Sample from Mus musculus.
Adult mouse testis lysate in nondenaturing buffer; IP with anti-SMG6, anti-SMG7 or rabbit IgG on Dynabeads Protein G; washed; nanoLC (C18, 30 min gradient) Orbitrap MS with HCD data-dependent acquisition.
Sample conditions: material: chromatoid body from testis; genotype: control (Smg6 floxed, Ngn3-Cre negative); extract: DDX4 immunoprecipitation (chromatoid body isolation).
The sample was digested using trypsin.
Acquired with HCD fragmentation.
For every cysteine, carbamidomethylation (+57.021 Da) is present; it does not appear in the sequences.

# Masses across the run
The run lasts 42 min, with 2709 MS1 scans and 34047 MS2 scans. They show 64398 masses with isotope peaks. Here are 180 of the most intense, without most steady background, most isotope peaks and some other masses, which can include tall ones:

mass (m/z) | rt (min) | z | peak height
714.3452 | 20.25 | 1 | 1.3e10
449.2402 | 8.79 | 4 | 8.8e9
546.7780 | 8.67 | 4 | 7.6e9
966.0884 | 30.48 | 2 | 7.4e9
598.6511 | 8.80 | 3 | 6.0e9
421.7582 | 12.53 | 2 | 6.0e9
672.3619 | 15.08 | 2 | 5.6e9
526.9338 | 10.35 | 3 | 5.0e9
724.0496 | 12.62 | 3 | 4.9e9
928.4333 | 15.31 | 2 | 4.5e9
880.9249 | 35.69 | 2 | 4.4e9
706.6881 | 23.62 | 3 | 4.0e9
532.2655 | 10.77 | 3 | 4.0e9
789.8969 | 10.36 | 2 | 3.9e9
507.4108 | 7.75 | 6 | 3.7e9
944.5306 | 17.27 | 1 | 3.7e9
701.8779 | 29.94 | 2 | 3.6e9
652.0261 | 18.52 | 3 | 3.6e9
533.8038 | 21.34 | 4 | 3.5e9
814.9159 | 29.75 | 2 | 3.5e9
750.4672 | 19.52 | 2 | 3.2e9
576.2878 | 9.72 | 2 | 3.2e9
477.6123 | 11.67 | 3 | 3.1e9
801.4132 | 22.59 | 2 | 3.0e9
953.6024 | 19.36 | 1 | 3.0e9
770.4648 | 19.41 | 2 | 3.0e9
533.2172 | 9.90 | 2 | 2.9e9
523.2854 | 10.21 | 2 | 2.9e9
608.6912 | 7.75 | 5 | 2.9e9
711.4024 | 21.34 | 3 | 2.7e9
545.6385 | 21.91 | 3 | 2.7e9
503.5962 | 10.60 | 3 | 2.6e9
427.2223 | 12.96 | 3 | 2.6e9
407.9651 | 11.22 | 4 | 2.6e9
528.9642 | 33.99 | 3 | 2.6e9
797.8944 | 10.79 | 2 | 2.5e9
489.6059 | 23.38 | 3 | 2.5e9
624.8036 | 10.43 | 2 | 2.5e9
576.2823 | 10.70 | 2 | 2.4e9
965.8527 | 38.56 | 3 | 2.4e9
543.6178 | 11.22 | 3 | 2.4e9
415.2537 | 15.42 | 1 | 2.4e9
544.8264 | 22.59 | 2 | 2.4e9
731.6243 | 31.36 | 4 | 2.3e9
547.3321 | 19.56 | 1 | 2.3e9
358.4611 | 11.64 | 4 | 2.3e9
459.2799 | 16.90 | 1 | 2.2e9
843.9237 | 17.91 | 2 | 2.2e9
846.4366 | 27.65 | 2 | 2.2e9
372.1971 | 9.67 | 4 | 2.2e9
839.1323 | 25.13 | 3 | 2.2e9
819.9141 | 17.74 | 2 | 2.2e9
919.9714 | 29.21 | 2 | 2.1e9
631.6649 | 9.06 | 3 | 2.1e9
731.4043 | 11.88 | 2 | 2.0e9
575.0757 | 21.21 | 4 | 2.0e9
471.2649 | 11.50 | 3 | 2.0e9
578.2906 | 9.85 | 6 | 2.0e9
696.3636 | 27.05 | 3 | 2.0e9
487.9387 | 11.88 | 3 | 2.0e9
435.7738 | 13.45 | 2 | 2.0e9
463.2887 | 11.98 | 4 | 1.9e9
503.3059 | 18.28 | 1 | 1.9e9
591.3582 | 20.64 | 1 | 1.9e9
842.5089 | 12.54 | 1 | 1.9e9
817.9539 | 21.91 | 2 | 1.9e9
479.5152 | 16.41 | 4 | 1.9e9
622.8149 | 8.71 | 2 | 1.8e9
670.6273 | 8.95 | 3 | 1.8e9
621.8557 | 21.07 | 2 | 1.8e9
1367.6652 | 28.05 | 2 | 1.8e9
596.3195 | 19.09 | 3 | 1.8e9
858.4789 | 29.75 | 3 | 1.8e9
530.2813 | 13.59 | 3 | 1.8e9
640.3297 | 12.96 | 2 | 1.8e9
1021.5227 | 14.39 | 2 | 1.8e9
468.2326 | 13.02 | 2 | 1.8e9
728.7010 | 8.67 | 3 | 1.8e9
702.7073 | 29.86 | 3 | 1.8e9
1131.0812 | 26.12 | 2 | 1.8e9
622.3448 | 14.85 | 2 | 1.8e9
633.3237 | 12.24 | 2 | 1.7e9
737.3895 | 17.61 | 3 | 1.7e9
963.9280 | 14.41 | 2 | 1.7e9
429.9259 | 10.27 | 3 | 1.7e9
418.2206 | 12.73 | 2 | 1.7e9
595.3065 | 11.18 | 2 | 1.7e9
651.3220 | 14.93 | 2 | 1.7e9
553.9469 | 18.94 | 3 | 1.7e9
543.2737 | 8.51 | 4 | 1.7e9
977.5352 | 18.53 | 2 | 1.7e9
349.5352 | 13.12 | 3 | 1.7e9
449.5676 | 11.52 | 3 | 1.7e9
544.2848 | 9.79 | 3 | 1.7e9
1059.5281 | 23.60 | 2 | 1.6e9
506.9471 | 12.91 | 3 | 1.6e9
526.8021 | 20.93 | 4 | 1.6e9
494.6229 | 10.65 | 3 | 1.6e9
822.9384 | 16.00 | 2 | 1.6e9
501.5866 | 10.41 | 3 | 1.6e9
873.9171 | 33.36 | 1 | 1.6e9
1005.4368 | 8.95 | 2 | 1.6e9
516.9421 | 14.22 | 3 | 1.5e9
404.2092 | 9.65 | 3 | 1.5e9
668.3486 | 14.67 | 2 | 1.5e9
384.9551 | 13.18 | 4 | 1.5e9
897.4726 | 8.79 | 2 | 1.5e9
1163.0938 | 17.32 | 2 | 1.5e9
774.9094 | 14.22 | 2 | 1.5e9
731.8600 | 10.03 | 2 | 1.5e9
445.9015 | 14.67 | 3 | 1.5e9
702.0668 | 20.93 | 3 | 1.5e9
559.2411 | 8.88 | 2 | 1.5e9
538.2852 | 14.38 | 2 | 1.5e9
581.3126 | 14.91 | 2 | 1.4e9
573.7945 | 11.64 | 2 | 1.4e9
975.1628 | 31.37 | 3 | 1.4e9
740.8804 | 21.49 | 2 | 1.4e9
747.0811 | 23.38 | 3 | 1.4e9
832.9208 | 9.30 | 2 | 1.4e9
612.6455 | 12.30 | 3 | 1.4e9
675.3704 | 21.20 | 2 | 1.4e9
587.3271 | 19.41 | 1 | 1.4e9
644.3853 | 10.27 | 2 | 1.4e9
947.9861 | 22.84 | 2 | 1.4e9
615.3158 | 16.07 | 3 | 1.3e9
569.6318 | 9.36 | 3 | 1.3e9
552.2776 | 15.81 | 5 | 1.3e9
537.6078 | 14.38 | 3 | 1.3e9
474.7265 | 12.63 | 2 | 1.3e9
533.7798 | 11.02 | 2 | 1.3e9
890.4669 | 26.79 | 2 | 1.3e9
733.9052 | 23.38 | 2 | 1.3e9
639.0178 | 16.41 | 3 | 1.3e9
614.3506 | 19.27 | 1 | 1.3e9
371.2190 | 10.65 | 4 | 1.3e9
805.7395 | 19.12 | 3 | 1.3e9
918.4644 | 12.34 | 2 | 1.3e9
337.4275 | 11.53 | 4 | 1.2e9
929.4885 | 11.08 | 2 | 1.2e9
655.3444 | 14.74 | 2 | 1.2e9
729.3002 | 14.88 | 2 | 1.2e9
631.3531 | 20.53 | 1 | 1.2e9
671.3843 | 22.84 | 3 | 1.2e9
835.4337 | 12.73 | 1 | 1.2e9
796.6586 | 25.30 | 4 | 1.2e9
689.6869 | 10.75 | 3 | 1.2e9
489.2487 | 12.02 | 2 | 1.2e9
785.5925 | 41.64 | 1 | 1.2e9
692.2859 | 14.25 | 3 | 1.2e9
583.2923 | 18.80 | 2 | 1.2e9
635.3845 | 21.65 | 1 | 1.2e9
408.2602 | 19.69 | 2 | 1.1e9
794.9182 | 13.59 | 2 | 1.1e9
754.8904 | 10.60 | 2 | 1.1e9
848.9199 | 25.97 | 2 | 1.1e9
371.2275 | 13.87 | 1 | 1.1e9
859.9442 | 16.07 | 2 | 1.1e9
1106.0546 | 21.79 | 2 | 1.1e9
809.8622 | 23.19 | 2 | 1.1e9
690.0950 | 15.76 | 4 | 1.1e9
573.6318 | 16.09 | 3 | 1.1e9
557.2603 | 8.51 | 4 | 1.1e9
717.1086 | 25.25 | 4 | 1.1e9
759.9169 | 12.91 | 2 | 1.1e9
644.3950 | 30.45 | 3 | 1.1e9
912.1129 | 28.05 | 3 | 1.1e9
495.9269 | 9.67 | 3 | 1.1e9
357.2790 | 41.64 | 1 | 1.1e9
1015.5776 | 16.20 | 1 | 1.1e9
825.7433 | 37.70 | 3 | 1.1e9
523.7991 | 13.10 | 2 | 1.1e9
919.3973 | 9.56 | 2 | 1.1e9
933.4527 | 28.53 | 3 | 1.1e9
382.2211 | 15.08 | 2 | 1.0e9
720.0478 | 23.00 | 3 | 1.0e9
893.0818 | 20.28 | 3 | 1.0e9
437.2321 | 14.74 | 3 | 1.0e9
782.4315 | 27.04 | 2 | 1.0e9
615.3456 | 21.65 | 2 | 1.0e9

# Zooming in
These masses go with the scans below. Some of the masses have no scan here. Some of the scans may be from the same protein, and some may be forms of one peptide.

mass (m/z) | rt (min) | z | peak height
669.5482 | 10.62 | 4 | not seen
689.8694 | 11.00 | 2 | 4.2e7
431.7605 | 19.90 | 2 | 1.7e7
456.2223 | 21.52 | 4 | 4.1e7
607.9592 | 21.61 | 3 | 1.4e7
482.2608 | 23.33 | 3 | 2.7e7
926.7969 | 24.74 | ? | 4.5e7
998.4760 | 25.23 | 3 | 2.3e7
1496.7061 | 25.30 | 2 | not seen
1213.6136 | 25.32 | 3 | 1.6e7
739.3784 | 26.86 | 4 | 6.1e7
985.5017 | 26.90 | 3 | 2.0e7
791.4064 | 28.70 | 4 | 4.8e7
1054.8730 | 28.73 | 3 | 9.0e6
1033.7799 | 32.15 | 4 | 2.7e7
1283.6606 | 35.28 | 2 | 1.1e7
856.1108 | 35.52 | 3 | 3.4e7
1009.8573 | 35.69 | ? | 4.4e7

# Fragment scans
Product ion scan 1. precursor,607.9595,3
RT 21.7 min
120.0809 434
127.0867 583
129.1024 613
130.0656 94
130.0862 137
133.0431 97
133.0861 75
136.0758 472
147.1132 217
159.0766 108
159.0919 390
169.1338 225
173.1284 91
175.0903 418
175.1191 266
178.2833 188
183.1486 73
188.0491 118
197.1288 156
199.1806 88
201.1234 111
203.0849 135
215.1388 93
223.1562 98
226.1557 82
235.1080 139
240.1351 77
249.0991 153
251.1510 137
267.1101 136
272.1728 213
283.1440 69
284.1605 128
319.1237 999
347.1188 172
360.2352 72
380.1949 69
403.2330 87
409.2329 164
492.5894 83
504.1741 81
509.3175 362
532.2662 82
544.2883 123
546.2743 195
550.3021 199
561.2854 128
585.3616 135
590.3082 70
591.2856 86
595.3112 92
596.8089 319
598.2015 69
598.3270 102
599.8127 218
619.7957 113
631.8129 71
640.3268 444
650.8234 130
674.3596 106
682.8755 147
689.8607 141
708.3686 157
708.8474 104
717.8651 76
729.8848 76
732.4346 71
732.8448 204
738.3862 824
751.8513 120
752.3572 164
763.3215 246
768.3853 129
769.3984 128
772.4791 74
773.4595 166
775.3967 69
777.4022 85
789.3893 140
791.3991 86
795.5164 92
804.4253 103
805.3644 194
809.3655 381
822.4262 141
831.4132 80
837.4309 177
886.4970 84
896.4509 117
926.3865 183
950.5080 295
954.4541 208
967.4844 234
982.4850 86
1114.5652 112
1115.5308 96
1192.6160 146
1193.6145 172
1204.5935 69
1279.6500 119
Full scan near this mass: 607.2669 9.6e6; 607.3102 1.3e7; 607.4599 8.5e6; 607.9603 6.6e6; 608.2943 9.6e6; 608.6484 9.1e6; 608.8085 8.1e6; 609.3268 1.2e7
Candidates, best first:
- CWPVSPLCYLHHPR, probability 99%
Source protein: Cullin-9 (Cul9, Q80TT8)
Fragment assignments:
133.0431	a1
136.0758	imm Y
159.0919	imm W
175.1191	y1
272.1728	y2
284.1605	int. PVS
319.1237	a2
347.1188	b2
409.2329	y3
492.5894	y12+++
596.8089	y9++
631.8129	y10-NH3++
640.3268	y10++
689.8607	y11++
729.8848	y12-NH3++
738.3862	y12++
831.4132	y13++
982.4850	y7
1192.6160	y9
1193.6145	y9 isotope
1279.6500	y10

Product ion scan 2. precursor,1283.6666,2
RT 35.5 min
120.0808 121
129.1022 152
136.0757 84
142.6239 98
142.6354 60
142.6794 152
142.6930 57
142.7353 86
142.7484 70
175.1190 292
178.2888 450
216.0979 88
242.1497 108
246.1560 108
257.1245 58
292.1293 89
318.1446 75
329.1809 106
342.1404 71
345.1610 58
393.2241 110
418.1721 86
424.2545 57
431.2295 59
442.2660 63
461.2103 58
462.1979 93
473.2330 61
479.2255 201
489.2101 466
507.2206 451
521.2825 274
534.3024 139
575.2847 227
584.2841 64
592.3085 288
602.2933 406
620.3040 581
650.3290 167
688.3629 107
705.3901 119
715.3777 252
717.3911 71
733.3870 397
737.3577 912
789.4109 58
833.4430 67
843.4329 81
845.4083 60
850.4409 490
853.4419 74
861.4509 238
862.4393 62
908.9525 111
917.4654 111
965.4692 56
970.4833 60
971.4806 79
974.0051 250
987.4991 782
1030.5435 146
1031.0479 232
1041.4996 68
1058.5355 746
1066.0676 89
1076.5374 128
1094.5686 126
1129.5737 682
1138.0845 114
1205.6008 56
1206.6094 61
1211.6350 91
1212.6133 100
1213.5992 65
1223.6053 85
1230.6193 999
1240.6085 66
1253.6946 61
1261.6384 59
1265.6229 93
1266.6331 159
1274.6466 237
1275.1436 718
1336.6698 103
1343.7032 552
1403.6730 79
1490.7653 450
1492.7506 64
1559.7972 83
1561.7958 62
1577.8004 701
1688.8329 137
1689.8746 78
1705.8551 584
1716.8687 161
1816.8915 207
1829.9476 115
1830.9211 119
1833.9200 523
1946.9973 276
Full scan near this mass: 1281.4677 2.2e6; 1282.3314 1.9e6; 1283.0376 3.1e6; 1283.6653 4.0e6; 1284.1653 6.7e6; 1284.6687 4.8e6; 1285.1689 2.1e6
Candidates, best first:
- SGFSGALLQQSFLTAAHISEQFAR, probability 90%
Source protein: Cullin-9 (Cul9, Q80TT8)
Fragment assignments:
120.0808	imm F
175.1190	y1
216.0979	int. QS
242.1497	int. LQ
246.1560	y2
257.1245	int. QQ
292.1293	b3
329.1809	int. SGAL
393.2241	y3
418.1721	b5-H2O
479.2255	a6
489.2101	b6-H2O
507.2206	b6
521.2825	y4
592.3085	a7
602.2933	b7-H2O
620.3040	b7
650.3290	y5
705.3901	a8
715.3777	b8-H2O
733.3870	b8
737.3577	y6
789.4109	y14++
843.4329	b9-H2O
850.4409	y7
853.4419	y15++
861.4509	b9
908.9525	y16-NH3++
917.4654	y16++
974.0051	y17++
987.4991	y8
1030.5435	y18++
1031.0479	y18++ isotope
1058.5355	y9
1066.0676	y19++
1076.5374	b11
1094.5686	y20++
1129.5737	y10
1138.0845	y21++
1205.6008	b12-H2O
1206.6094	b12-H2O isotope
1211.6350	y22++
1212.6133	y11-H2O
1213.5992	y11-NH3
1223.6053	b12
1230.6193	y11
1274.6466	parent-H2O++
1275.1436	parent-NH3++
1343.7032	y12
1490.7653	y13
1559.7972	y14-H2O
1561.7958	b16-H2O
1577.8004	y14
1688.8329	y15-NH3
1705.8551	y15
1716.8687	b17
1816.8915	y16-NH3
1829.9476	b18
1833.9200	y16
1946.9973	y17

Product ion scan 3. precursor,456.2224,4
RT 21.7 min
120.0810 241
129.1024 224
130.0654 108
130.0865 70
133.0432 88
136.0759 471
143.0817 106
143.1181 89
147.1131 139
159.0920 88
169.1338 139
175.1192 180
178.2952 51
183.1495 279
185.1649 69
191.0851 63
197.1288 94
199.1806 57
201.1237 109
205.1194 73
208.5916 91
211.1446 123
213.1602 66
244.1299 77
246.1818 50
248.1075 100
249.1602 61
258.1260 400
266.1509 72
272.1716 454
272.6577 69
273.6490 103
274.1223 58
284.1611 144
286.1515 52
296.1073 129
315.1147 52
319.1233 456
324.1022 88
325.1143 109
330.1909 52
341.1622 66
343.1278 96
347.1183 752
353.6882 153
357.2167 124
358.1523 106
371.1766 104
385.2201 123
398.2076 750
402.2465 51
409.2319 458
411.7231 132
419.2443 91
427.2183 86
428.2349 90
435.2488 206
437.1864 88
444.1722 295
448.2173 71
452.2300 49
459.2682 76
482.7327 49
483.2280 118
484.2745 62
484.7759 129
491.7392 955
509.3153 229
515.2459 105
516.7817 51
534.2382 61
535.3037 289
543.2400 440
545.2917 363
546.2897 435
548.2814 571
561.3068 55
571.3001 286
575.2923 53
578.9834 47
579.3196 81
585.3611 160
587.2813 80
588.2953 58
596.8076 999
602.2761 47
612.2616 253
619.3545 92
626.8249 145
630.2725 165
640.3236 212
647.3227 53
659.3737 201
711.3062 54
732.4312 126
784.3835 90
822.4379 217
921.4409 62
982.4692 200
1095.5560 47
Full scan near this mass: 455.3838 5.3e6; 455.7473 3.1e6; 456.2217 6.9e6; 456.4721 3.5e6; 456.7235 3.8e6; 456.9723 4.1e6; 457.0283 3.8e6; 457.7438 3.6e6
Same neutral mass as scan 1, in a different charge state and at about the same time. Shared peaks include scan 1's b2, y1, y2, y3, y7, y9++ and y10++.
Candidates, best first:
- CWPVSPLCYLHHPR, probability 99%
Source protein: Cullin-9 (Cul9, Q80TT8)
Fragment assignments:
133.0432	a1
136.0759	imm Y
159.0920	imm W
169.1338	int. PV-CO
175.1192	y1
183.1495	int. PL-CO
197.1288	int. PV
205.1194	y3++
211.1446	int. PL
266.1509	int. PVS-H2O
272.1716	y2
273.6490	y4++
274.1223	int. LC
284.1611	int. PVS
296.1073	int. CY-CO
319.1233	a2
324.1022	int. CY
330.1909	y5++
347.1183	b2
371.1766	int. PLC
398.2076	y9+++
409.2319	y3
411.7231	y6++
427.2183	y10+++
437.1864	int. LCY
444.1722	b3
483.2280	y7-NH3++
491.7392	y7++
515.2459	a4
534.2382	int. PLCY
543.2400	b4
546.2897	y4
548.2814	y8++
588.2953	y9-NH3++
596.8076	y9++
602.2761	a5
612.2616	b5-H2O
630.2725	b5
640.3236	y10++
647.3227	int. PLCYL
659.3737	y5
784.3835	int. PLCYLH
822.4379	y6
982.4692	y7
1095.5560	y8

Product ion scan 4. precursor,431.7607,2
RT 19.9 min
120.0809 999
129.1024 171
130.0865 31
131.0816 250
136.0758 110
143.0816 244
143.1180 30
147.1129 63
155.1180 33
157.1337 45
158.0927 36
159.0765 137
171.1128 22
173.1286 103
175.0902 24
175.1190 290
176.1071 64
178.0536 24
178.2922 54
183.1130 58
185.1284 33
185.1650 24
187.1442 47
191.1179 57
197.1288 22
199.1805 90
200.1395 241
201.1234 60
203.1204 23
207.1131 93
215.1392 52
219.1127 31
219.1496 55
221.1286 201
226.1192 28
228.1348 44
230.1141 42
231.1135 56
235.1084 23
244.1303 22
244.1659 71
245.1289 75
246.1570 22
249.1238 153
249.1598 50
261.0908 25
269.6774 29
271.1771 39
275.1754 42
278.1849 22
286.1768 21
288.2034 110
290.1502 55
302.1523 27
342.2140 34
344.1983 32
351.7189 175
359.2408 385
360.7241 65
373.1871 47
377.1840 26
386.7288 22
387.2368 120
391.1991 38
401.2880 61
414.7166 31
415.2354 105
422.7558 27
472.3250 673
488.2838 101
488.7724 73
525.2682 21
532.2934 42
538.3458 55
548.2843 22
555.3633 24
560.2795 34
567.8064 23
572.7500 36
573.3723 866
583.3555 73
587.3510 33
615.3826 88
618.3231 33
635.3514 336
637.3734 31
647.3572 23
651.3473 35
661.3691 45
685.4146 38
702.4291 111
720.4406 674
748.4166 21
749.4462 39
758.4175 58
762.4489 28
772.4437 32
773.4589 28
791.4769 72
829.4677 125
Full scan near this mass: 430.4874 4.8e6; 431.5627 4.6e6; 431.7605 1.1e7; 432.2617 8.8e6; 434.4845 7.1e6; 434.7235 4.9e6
Candidates, best first:
- AAFTLALR, probability 99%
Source protein: Cullin-9 (Cul9, Q80TT8)
Fragment assignments:
120.0809	imm F
143.0816	b2
157.1337	int. LA-CO
158.0927	y1-NH3
175.1190	y1
185.1284	int. LA
187.1442	int. TL-CO
191.1179	int. AF-CO
197.1288	int. TL-H2O
215.1392	int. TL
219.1127	int. AF
221.1286	int. FT-CO
231.1135	int. FT-H2O
249.1238	int. FT
271.1771	y2-NH3
278.1849	y5-H2O++
286.1768	int. TLA
288.2034	y2
290.1502	b3
342.2140	y3-NH3
351.7189	y6-H2O++
359.2408	y3
360.7241	y6++
373.1871	b4-H2O
387.2368	y7-H2O++
391.1991	b4
422.7558	parent-H2O++
472.3250	y4
555.3633	y5-H2O
573.3723	y5
702.4291	y6-H2O
720.4406	y6
791.4769	y7

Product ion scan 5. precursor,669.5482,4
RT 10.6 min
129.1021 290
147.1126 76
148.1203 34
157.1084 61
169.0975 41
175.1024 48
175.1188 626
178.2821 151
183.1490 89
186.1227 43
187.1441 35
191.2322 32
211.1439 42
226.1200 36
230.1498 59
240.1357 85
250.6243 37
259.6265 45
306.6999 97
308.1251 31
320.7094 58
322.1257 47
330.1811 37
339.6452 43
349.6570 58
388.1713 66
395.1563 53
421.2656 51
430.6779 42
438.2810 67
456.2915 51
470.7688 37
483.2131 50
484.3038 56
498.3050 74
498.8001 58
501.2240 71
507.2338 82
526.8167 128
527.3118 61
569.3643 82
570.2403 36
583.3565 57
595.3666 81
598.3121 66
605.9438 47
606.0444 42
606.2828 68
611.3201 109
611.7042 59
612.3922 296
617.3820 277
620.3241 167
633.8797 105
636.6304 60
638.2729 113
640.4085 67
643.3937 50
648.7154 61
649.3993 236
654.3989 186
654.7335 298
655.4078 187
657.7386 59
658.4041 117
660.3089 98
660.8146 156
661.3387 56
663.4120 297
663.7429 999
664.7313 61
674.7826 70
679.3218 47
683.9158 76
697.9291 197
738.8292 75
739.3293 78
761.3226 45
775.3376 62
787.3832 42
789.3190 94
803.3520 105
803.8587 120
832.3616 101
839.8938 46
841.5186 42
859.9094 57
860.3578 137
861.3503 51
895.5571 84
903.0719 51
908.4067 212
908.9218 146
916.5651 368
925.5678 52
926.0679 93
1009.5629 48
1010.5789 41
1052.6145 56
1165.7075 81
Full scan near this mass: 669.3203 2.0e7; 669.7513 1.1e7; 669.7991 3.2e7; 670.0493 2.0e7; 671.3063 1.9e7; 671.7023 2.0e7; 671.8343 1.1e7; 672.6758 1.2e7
Candidates, best first:
- RCPSCQAPIEKNEGCLHMTCAR, probability 90%
Source protein: Cullin-9 (Cul9, Q80TT8)
Fragment assignments:
157.1084	y1-H2O
175.1188	y1
322.1257	b5-H2O++
388.1713	y6++
395.1563	b6++
430.6779	b7++
483.2131	b4-H2O
501.2240	b4
507.2338	y4
605.9438	y15+++
606.2828	y15+++ isotope
638.2729	y5
674.7826	y11++
738.8292	y12++
739.3293	y12++ isotope
761.3226	a6
775.3376	y6
789.3190	b6
803.3520	y13++
803.8587	y13++ isotope
860.3578	b7
908.4067	y15++

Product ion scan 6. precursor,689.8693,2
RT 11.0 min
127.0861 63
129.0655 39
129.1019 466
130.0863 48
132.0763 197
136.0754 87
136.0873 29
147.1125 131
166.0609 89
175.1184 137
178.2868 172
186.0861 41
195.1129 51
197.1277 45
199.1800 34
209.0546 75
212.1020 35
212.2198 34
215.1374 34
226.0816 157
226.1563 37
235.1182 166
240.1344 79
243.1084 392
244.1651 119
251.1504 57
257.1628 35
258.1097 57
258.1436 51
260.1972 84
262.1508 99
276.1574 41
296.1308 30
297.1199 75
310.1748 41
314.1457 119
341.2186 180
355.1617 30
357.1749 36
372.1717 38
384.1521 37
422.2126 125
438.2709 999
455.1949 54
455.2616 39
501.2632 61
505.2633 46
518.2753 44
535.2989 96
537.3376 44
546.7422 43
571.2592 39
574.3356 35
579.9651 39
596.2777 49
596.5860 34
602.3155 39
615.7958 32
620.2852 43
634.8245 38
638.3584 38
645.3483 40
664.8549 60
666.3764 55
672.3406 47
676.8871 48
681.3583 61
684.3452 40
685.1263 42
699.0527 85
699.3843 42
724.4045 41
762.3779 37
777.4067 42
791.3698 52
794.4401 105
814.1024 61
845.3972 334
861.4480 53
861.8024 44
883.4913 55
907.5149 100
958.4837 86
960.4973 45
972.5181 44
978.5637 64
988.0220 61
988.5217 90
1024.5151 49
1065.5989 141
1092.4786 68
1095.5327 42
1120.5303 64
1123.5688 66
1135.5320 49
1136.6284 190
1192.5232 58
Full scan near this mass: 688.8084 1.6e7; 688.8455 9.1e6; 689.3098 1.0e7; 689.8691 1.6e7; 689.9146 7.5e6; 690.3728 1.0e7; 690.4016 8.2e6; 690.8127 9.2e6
Candidates, best first:
- NQASAIQEVPPPK, probability 99%
Source protein: Cullin-9 (Cul9, Q80TT8)
Fragment assignments:
129.1019	y1-H2O
130.0863	y1-NH3
147.1125	y1
226.0816	b2-NH3
226.1563	y2-H2O
243.1084	b2
244.1651	y2
297.1199	b3-NH3
314.1457	b3
341.2186	y3
357.1749	int. QEV
384.1521	b4-NH3
438.2709	y4
537.3376	y5
666.3764	y6
681.3583	parent-NH3++
777.4067	y7-NH3
794.4401	y7
907.5149	y8
978.5637	y9
1065.5989	y10
1136.6284	y11

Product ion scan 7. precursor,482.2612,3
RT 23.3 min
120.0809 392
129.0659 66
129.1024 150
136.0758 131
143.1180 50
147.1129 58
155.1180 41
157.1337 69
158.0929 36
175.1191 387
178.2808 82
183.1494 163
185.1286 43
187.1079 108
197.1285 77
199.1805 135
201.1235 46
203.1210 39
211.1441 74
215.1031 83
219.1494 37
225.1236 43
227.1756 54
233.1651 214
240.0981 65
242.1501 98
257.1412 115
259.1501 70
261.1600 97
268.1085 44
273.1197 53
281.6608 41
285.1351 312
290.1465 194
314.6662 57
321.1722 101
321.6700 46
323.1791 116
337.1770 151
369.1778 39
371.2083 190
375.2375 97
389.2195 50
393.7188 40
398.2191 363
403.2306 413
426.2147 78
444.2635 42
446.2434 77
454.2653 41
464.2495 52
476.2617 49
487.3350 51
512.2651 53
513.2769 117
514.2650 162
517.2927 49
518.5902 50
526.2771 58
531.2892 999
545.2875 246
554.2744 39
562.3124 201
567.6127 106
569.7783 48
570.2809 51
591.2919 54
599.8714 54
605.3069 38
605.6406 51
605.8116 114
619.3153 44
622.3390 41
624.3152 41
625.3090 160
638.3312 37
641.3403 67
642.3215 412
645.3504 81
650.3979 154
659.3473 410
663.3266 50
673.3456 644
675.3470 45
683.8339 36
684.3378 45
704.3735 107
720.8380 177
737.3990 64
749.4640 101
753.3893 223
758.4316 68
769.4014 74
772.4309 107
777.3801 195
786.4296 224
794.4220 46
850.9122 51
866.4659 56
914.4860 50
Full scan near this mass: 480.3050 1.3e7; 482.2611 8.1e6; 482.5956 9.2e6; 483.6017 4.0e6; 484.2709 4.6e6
Candidates, best first:
- FHLFQLQQLDR, probability 99%
Source protein: Cullin-9 (Cul9, Q80TT8)
Fragment assignments:
120.0809	imm F
158.0929	y1-NH3
175.1191	y1
233.1651	int. LF-CO
242.1501	int. QL
257.1412	a2
261.1600	int. LF
273.1197	y2-NH3
285.1351	b2
290.1465	y2
321.1722	y5-H2O++
337.1770	b5++
389.2195	int. LFQ
393.7188	b6++
398.2191	b3
403.2306	y3
476.2617	parent-H2O+++
513.2769	y4-H2O
514.2650	y4-NH3
517.2927	a4
526.2771	int. HLFQ
531.2892	y4
545.2875	b4
641.3403	y5-H2O
642.3215	y5-NH3
645.3504	a5
659.3473	y5
673.3456	b5
758.4316	a6
769.4014	b6-NH3
772.4309	y6
786.4296	b6
914.4860	b7

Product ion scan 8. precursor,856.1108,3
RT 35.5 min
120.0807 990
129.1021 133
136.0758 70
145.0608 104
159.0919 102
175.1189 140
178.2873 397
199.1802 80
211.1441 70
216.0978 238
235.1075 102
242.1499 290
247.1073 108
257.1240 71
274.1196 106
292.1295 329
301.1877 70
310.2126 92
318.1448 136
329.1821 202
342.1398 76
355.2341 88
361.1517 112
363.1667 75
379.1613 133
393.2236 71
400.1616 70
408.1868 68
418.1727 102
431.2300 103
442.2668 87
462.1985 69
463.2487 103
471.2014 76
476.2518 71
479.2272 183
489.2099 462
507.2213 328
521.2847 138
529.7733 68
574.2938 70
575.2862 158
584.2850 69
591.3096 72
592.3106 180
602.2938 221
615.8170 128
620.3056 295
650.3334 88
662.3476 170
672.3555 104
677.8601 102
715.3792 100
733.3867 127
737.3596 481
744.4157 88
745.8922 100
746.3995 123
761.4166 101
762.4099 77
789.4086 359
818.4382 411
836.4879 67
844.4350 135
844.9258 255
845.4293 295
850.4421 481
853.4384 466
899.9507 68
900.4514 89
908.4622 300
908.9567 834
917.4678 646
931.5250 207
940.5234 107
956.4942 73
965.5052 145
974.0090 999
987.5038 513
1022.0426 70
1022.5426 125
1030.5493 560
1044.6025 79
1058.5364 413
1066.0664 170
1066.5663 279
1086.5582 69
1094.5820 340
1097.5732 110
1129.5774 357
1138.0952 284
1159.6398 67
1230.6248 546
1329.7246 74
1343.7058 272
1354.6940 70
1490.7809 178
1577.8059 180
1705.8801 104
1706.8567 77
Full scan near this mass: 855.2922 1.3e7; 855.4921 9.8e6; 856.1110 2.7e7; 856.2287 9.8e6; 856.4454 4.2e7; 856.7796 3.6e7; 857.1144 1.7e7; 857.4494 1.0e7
The same neutral mass as scan 2, at another charge and at about the same time. Recurring here: that scan's y15, y15++, y16++, y17++, y18++, y19++, y20++ and y21++.
Candidates, best first:
- SGFSGALLQQSFLTAAHISEQFAR, probability 90%
Source protein: Cullin-9 (Cul9, Q80TT8)
Fragment assignments:
120.0807	imm F
145.0608	b2
175.1189	y1
216.0978	int. QS
235.1075	int. FS
242.1499	int. LQ
257.1240	int. QQ
274.1196	b3-H2O
292.1295	b3
329.1821	int. SGAL
355.2341	int. LLQ
361.1517	b4-H2O
363.1667	int. QSF
379.1613	b4
393.2236	y3
418.1727	b5-H2O
476.2518	int. QSFL
479.2272	a6
489.2099	b6-H2O
507.2213	b6
521.2847	y4
529.7733	y9++
592.3106	a7
602.2938	b7-H2O
615.8170	y11++
620.3056	b7
650.3334	y5
672.3555	y12++
715.3792	b8-H2O
733.3867	b8
737.3596	y6
745.8922	y13++
746.3995	y13++ isotope
789.4086	y14++
844.9258	y15-NH3++
845.4293	y15-NH3++ isotope
850.4421	y7
853.4384	y15++
908.4622	y16-H2O++
908.9567	y16-NH3++
917.4678	y16++
965.5052	y17-NH3++
974.0090	y17++
987.5038	y8
1022.0426	y18-NH3++
1022.5426	y18-NH3++ isotope
1030.5493	y18++
1058.5364	y9
1066.0664	y19++
1066.5663	y19++ isotope
1094.5820	y20++
1129.5774	y10
1138.0952	y21++
1230.6248	y11
1343.7058	y12
1490.7809	y13
1577.8059	y14
1705.8801	y15

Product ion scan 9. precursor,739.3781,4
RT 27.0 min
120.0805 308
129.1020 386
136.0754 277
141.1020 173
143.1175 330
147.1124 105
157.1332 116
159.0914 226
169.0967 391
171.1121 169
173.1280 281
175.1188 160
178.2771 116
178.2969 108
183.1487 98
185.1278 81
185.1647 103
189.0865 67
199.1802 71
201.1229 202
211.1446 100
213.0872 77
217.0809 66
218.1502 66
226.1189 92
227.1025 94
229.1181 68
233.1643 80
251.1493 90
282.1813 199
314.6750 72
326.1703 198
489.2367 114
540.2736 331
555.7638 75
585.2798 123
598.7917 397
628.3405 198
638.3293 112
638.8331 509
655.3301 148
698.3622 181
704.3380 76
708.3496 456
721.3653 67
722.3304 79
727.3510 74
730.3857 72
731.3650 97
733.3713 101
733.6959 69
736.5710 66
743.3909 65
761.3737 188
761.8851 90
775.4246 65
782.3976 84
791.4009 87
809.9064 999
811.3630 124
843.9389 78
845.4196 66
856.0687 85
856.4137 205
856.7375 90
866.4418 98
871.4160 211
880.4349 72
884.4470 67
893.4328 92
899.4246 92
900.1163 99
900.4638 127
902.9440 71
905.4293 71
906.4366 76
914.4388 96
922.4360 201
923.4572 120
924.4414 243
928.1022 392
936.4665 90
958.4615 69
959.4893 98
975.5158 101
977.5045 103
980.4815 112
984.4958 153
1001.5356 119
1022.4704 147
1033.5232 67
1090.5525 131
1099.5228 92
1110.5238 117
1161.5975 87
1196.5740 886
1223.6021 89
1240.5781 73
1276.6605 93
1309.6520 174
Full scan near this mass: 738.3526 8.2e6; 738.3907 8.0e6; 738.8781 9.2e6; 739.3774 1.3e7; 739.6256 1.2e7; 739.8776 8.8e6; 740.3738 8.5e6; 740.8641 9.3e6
Candidates, best first:
- SQTHEEVLWLIPPQTYLSVEKDEGR, probability 90%
Source protein: Cullin-9 (Cul9, Q80TT8)
Fragment assignments:
136.0754	imm Y
159.0914	imm W
175.1188	y1
540.2736	y14+++
555.7638	b9++
704.3380	y12-NH3++
761.3737	y13++
809.9064	y14++
811.3630	b7
866.4418	y15++
906.4366	b8-H2O
924.4414	b8
1110.5238	b9
1223.6021	b10

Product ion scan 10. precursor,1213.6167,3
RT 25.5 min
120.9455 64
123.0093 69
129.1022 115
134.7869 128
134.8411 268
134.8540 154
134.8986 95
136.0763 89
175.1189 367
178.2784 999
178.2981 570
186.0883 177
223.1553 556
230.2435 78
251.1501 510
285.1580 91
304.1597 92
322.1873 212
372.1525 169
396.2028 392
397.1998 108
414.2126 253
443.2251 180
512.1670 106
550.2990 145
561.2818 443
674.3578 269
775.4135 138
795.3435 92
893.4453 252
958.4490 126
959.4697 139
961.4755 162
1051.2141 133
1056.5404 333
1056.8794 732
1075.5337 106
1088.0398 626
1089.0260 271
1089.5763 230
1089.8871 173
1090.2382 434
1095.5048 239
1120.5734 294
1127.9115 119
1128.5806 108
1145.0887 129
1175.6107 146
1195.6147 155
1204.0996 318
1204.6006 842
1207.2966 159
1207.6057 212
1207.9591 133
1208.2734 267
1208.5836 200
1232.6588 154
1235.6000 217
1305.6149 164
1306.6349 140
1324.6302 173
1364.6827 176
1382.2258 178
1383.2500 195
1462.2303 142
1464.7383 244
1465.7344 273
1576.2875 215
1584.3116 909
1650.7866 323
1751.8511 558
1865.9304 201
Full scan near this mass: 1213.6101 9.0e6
Candidates, best first:
- GQADVPFCGNKNTETSRPSPEAVVALASLQLPAGR at M+1, probability 60%
Source protein: Cullin-9 (Cul9, Q80TT8), if the peptide is right
Fragment assignments:
175.1189	y1
186.0883	b2
372.1525	b4
1127.9115	y32+++
1207.2966	parent-H2O+++
1207.6057	parent-NH3+++
1232.6588	y24++
1382.2258	y27++
1462.2303	y28++
1584.3116	y30++

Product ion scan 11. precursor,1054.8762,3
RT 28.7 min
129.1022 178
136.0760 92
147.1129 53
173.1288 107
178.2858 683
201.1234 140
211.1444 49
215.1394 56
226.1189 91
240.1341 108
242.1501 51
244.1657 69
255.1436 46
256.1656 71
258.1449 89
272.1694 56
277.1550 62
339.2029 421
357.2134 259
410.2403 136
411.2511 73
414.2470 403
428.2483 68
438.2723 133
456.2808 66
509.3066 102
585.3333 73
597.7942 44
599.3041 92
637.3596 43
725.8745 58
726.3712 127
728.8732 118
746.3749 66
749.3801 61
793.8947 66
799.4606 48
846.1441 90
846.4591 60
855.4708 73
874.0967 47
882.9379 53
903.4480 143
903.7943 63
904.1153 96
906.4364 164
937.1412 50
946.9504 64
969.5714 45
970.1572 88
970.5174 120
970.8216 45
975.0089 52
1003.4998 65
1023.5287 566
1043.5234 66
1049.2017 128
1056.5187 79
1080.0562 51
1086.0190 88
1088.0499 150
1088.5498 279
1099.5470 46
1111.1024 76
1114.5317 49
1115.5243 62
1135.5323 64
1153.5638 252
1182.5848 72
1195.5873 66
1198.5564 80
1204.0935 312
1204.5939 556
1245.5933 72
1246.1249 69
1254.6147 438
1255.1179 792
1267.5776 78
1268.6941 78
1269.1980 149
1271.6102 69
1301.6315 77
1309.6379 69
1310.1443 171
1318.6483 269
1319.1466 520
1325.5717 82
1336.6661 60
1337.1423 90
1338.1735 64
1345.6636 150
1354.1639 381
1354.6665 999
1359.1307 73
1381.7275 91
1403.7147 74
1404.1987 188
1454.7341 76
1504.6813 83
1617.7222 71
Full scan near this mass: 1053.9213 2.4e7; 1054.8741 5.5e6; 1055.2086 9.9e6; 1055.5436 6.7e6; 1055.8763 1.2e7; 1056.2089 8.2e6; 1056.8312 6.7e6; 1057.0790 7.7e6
Candidates, best first:
- VGVTVAQTTMEPHLLEACVRDVLNDAAPR, probability 99%
Source protein: Glutamine--tRNA ligase (Qars1, Q8BML9)
Fragment assignments:
129.1022	a2
240.1341	int. AAP
255.1436	y2-NH3
256.1656	b3
258.1449	int. GVT
272.1694	y2
339.2029	b4-H2O
357.2134	b4
414.2470	y4
438.2723	b5-H2O
456.2808	b5
509.3066	b6-H2O
637.3596	b7-H2O
728.8732	y13++
855.4708	y8
970.5174	b10-H2O
975.0089	y17++
1023.5287	y18++
1049.2017	parent-NH3+++
1088.0499	y19++
1088.5498	b20-NH3++
1099.5470	b11-H2O
1153.5638	y20++
1195.5873	b22-NH3++
1204.0935	b22++
1204.5939	b22++ isotope
1245.5933	y22-H2O++
1246.1249	y22-NH3++
1254.6147	y22++
1255.1179	y22++ isotope
1309.6379	y23-H2O++
1310.1443	y23-NH3++
1318.6483	y23++
1319.1466	y23++ isotope
1345.6636	y24-NH3++
1354.1639	y24++
1354.6665	y24++ isotope
1403.7147	y25++

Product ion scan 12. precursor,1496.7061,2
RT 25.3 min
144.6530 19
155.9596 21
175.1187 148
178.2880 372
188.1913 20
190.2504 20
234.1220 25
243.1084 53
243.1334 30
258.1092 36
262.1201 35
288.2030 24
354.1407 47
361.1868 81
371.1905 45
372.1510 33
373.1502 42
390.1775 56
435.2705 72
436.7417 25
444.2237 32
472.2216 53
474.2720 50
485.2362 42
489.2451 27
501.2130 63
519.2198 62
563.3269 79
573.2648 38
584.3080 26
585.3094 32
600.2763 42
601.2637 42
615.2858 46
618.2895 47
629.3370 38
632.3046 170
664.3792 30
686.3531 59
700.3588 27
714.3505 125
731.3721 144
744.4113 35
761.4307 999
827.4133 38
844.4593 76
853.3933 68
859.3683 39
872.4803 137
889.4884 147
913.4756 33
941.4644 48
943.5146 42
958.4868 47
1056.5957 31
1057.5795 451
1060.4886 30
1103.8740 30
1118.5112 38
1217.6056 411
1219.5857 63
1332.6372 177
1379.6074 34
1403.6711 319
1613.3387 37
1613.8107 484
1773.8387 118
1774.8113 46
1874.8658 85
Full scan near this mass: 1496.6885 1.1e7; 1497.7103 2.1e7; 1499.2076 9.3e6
Candidates, best first:
- IEQNFVLNCTCPIADCPAQPTGAFIR, probability 99%
Source protein: Cullin-9 (Cul9, Q80TT8)
Fragment assignments:
175.1187	y1
234.1220	int. NF-CO
243.1084	int. QN
243.1334	b2
258.1092	int. EQ
262.1201	int. NF
288.2030	y2
354.1407	int. EQN-H2O
361.1868	int. NFV
371.1905	b3
372.1510	int. EQN
390.1775	int. QNF
435.2705	y3
472.2216	int. TCPI
474.2720	int. NFVL
485.2362	b4
489.2451	int. QNFV
519.2198	int. EQNF
563.3269	y5
632.3046	b5
664.3792	y6
714.3505	b6-NH3
731.3721	b6
744.4113	y7-NH3
761.4307	y7
844.4593	b7
889.4884	y8
941.4644	b8-NH3
1057.5795	y10
1217.6056	y11
1219.5857	b10
1332.6372	y12
1379.6074	b11
1403.6711	y13
1613.8107	y15
1773.8387	y16

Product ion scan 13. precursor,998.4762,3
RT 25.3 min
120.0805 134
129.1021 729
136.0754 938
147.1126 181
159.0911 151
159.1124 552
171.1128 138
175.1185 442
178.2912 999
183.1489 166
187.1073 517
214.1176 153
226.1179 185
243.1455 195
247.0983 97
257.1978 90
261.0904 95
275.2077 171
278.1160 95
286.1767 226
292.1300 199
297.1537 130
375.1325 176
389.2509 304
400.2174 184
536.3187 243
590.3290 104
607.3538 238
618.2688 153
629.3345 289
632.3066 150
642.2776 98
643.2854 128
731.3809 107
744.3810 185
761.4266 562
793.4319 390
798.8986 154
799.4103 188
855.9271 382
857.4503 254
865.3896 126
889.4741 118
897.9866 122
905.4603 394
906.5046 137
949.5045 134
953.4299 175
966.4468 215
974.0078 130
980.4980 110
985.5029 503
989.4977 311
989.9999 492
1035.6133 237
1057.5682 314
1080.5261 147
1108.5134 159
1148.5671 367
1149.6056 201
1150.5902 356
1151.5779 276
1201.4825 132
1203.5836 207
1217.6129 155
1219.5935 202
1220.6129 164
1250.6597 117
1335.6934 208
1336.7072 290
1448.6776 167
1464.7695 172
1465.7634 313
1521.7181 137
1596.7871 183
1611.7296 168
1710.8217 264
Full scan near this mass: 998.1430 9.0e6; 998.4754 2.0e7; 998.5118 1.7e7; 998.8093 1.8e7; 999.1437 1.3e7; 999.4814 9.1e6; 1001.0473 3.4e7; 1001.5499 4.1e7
Candidates, best first:
- IEQNFVLNCTCPIADCPAQPTGAFIR at M+1, probability 85%
Source protein: Cullin-9 (Cul9, Q80TT8)
Fragment assignments:
120.0805	imm F
175.1185	y1
632.3066	b5
731.3809	b6
761.4266	y7
798.8986	y15-NH3++
889.4741	y8
1057.5682	y10
1217.6129	y11
1219.5935	b10
1596.7871	y15-NH3

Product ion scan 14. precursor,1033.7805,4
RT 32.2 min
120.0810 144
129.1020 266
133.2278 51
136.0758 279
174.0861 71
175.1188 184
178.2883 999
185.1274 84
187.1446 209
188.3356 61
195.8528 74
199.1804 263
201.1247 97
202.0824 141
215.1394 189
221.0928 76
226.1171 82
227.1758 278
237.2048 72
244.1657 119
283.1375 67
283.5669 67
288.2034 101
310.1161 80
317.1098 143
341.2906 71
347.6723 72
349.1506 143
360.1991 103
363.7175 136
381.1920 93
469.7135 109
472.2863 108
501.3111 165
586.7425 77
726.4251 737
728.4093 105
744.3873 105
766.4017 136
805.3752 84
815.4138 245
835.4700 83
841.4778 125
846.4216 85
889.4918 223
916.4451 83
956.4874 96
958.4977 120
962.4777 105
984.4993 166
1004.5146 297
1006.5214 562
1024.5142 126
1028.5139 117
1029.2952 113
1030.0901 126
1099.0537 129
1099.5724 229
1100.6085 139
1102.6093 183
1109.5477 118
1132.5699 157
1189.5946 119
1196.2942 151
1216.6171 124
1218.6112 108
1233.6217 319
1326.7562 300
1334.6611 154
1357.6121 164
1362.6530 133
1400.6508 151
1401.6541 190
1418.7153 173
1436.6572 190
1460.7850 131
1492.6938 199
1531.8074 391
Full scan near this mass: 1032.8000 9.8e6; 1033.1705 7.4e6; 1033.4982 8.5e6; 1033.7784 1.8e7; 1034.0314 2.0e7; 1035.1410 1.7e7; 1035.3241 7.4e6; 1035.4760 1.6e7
Candidates, best first:
- NSDLSPELLHQALLPLTSDNGPLTLEETQDYPQGGVLR at M+1, probability 75%
- NSDLSPELLHQALLPLTSDN(deam)GPLTLEETQDYPQGGVLR, probability 10%
A deamidated peptide is hard to tell from a heavier isotope of the unmodified one.
Source protein: Cullin-9 (Cul9, Q80TT8)
Fragment assignments (best match):
136.0758	imm Y
174.0861	a2
175.1188	y1
202.0824	b2
283.1375	int. PQG
288.2034	y2
317.1098	b3
363.7175	y7++
501.3111	y5
726.4251	y7
766.4017	b14++
889.4918	y8
958.4977	y17++
1004.5146	y9
1099.5724	b21-H2O++
1132.5699	y10
1216.6171	b11-H2O
1233.6217	y11
1362.6530	y12
1418.7153	b13
1531.8074	b14

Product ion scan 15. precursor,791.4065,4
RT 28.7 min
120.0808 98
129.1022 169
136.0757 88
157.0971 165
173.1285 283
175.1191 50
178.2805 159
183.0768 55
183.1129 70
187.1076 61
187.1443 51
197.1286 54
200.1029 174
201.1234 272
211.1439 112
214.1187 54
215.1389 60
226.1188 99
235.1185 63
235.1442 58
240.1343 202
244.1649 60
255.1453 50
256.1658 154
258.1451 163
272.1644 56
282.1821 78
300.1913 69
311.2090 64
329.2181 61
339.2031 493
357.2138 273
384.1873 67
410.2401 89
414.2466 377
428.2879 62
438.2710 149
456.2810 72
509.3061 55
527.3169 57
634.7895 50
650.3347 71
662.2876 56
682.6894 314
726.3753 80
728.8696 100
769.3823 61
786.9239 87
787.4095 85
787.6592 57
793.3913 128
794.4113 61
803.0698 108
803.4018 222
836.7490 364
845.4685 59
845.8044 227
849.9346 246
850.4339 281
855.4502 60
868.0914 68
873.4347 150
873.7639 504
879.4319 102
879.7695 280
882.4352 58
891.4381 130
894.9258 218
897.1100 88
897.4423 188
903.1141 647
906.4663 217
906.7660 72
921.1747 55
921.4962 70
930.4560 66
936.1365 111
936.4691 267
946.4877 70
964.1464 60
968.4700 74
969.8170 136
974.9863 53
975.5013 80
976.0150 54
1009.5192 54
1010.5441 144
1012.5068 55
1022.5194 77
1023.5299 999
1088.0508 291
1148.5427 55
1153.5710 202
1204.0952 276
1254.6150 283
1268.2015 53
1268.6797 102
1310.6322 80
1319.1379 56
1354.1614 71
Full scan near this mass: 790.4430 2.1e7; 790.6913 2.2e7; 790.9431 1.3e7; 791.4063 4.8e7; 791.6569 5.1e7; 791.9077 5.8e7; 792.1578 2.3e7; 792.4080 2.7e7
The same neutral mass as scan 11, at another charge and at about the same time. Shared peaks include that scan's b22++, y4, y13++, y18++, y19++, y20++, y22++ and y24++.
Candidates, best first:
- VGVTVAQTTMEPHLLEACVRDVLNDAAPR, probability 99%
Source protein: Glutamine--tRNA ligase (Qars1, Q8BML9)
Fragment assignments:
129.1022	a2
157.0971	b2
173.1285	int. VT-CO
175.1191	y1
183.1129	int. VT-H2O
200.1029	int. AQ
201.1234	int. VT
235.1185	int. PH
240.1343	int. AAP
255.1453	y2-NH3
256.1658	b3
258.1451	int. GVT
282.1821	int. VTV-H2O
300.1913	int. VTV
329.2181	a4
339.2031	b4-H2O
357.2138	b4
414.2466	y4
428.2879	a5
438.2710	b5-H2O
456.2810	b5
509.3061	b6-H2O
527.3169	b6
650.3347	y17+++
682.6894	y18+++
728.8696	y13++
769.3823	y20+++
793.3913	y14++
803.0698	b22+++
803.4018	b22+++ isotope
836.7490	y22+++
849.9346	y15++
850.4339	y15++ isotope
879.4319	y23+++
879.7695	y23+++ isotope
903.1141	y24+++
906.4663	y16++
936.1365	y25+++
936.4691	y25+++ isotope
969.8170	y26+++
1023.5299	y18++
1088.0508	y19++
1153.5710	y20++
1204.0952	b22++
1254.6150	y22++
1354.1614	y24++

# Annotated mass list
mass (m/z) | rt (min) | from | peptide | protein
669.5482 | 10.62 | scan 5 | RCPSCQAPIEKNEGCLHMTCAR | Cul9
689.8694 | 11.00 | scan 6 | NQASAIQEVPPPK | Cul9
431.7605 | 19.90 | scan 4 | AAFTLALR | Cul9
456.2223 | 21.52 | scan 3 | CWPVSPLCYLHHPR | Cul9
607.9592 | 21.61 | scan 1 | CWPVSPLCYLHHPR | Cul9
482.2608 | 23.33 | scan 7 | FHLFQLQQLDR | Cul9
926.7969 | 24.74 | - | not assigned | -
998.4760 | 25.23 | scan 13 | IEQNFVLNCTCPIADCPAQPTGAFIR at M+1 | Cul9
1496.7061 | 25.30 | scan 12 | IEQNFVLNCTCPIADCPAQPTGAFIR | Cul9
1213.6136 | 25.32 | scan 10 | GQADVPFCGNKNTETSRPSPEAVVALASLQLPAGR at M+1 (uncertain) | Cul9, if the peptide is right
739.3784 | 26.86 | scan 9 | SQTHEEVLWLIPPQTYLSVEKDEGR | Cul9
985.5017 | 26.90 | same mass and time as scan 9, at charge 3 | SQTHEEVLWLIPPQTYLSVEKDEGR | Cul9
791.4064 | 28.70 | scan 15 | VGVTVAQTTMEPHLLEACVRDVLNDAAPR | Qars1
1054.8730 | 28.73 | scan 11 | VGVTVAQTTMEPHLLEACVRDVLNDAAPR | Qars1
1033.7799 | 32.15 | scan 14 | NSDLSPELLHQALLPLTSDNGPLTLEETQDYPQGGVLR at M+1 (uncertain) | Cul9
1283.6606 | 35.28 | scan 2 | SGFSGALLQQSFLTAAHISEQFAR | Cul9
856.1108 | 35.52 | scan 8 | SGFSGALLQQSFLTAAHISEQFAR | Cul9
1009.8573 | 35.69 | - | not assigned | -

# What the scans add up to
- Scans 1, 2, 3, 4, 5, 6, 7, 8, 9, 12, 13 and 14: 9 peptides of Cullin-9 (Cul9, Q80TT8). These scans cover residues 1524-1555, 1651-1661, 1707-1720, 1799-1836, 1842-1866, 2109-2134, 2239-2260 and 2319-2331 of its 2530 residues. Scan 10 may belong here too.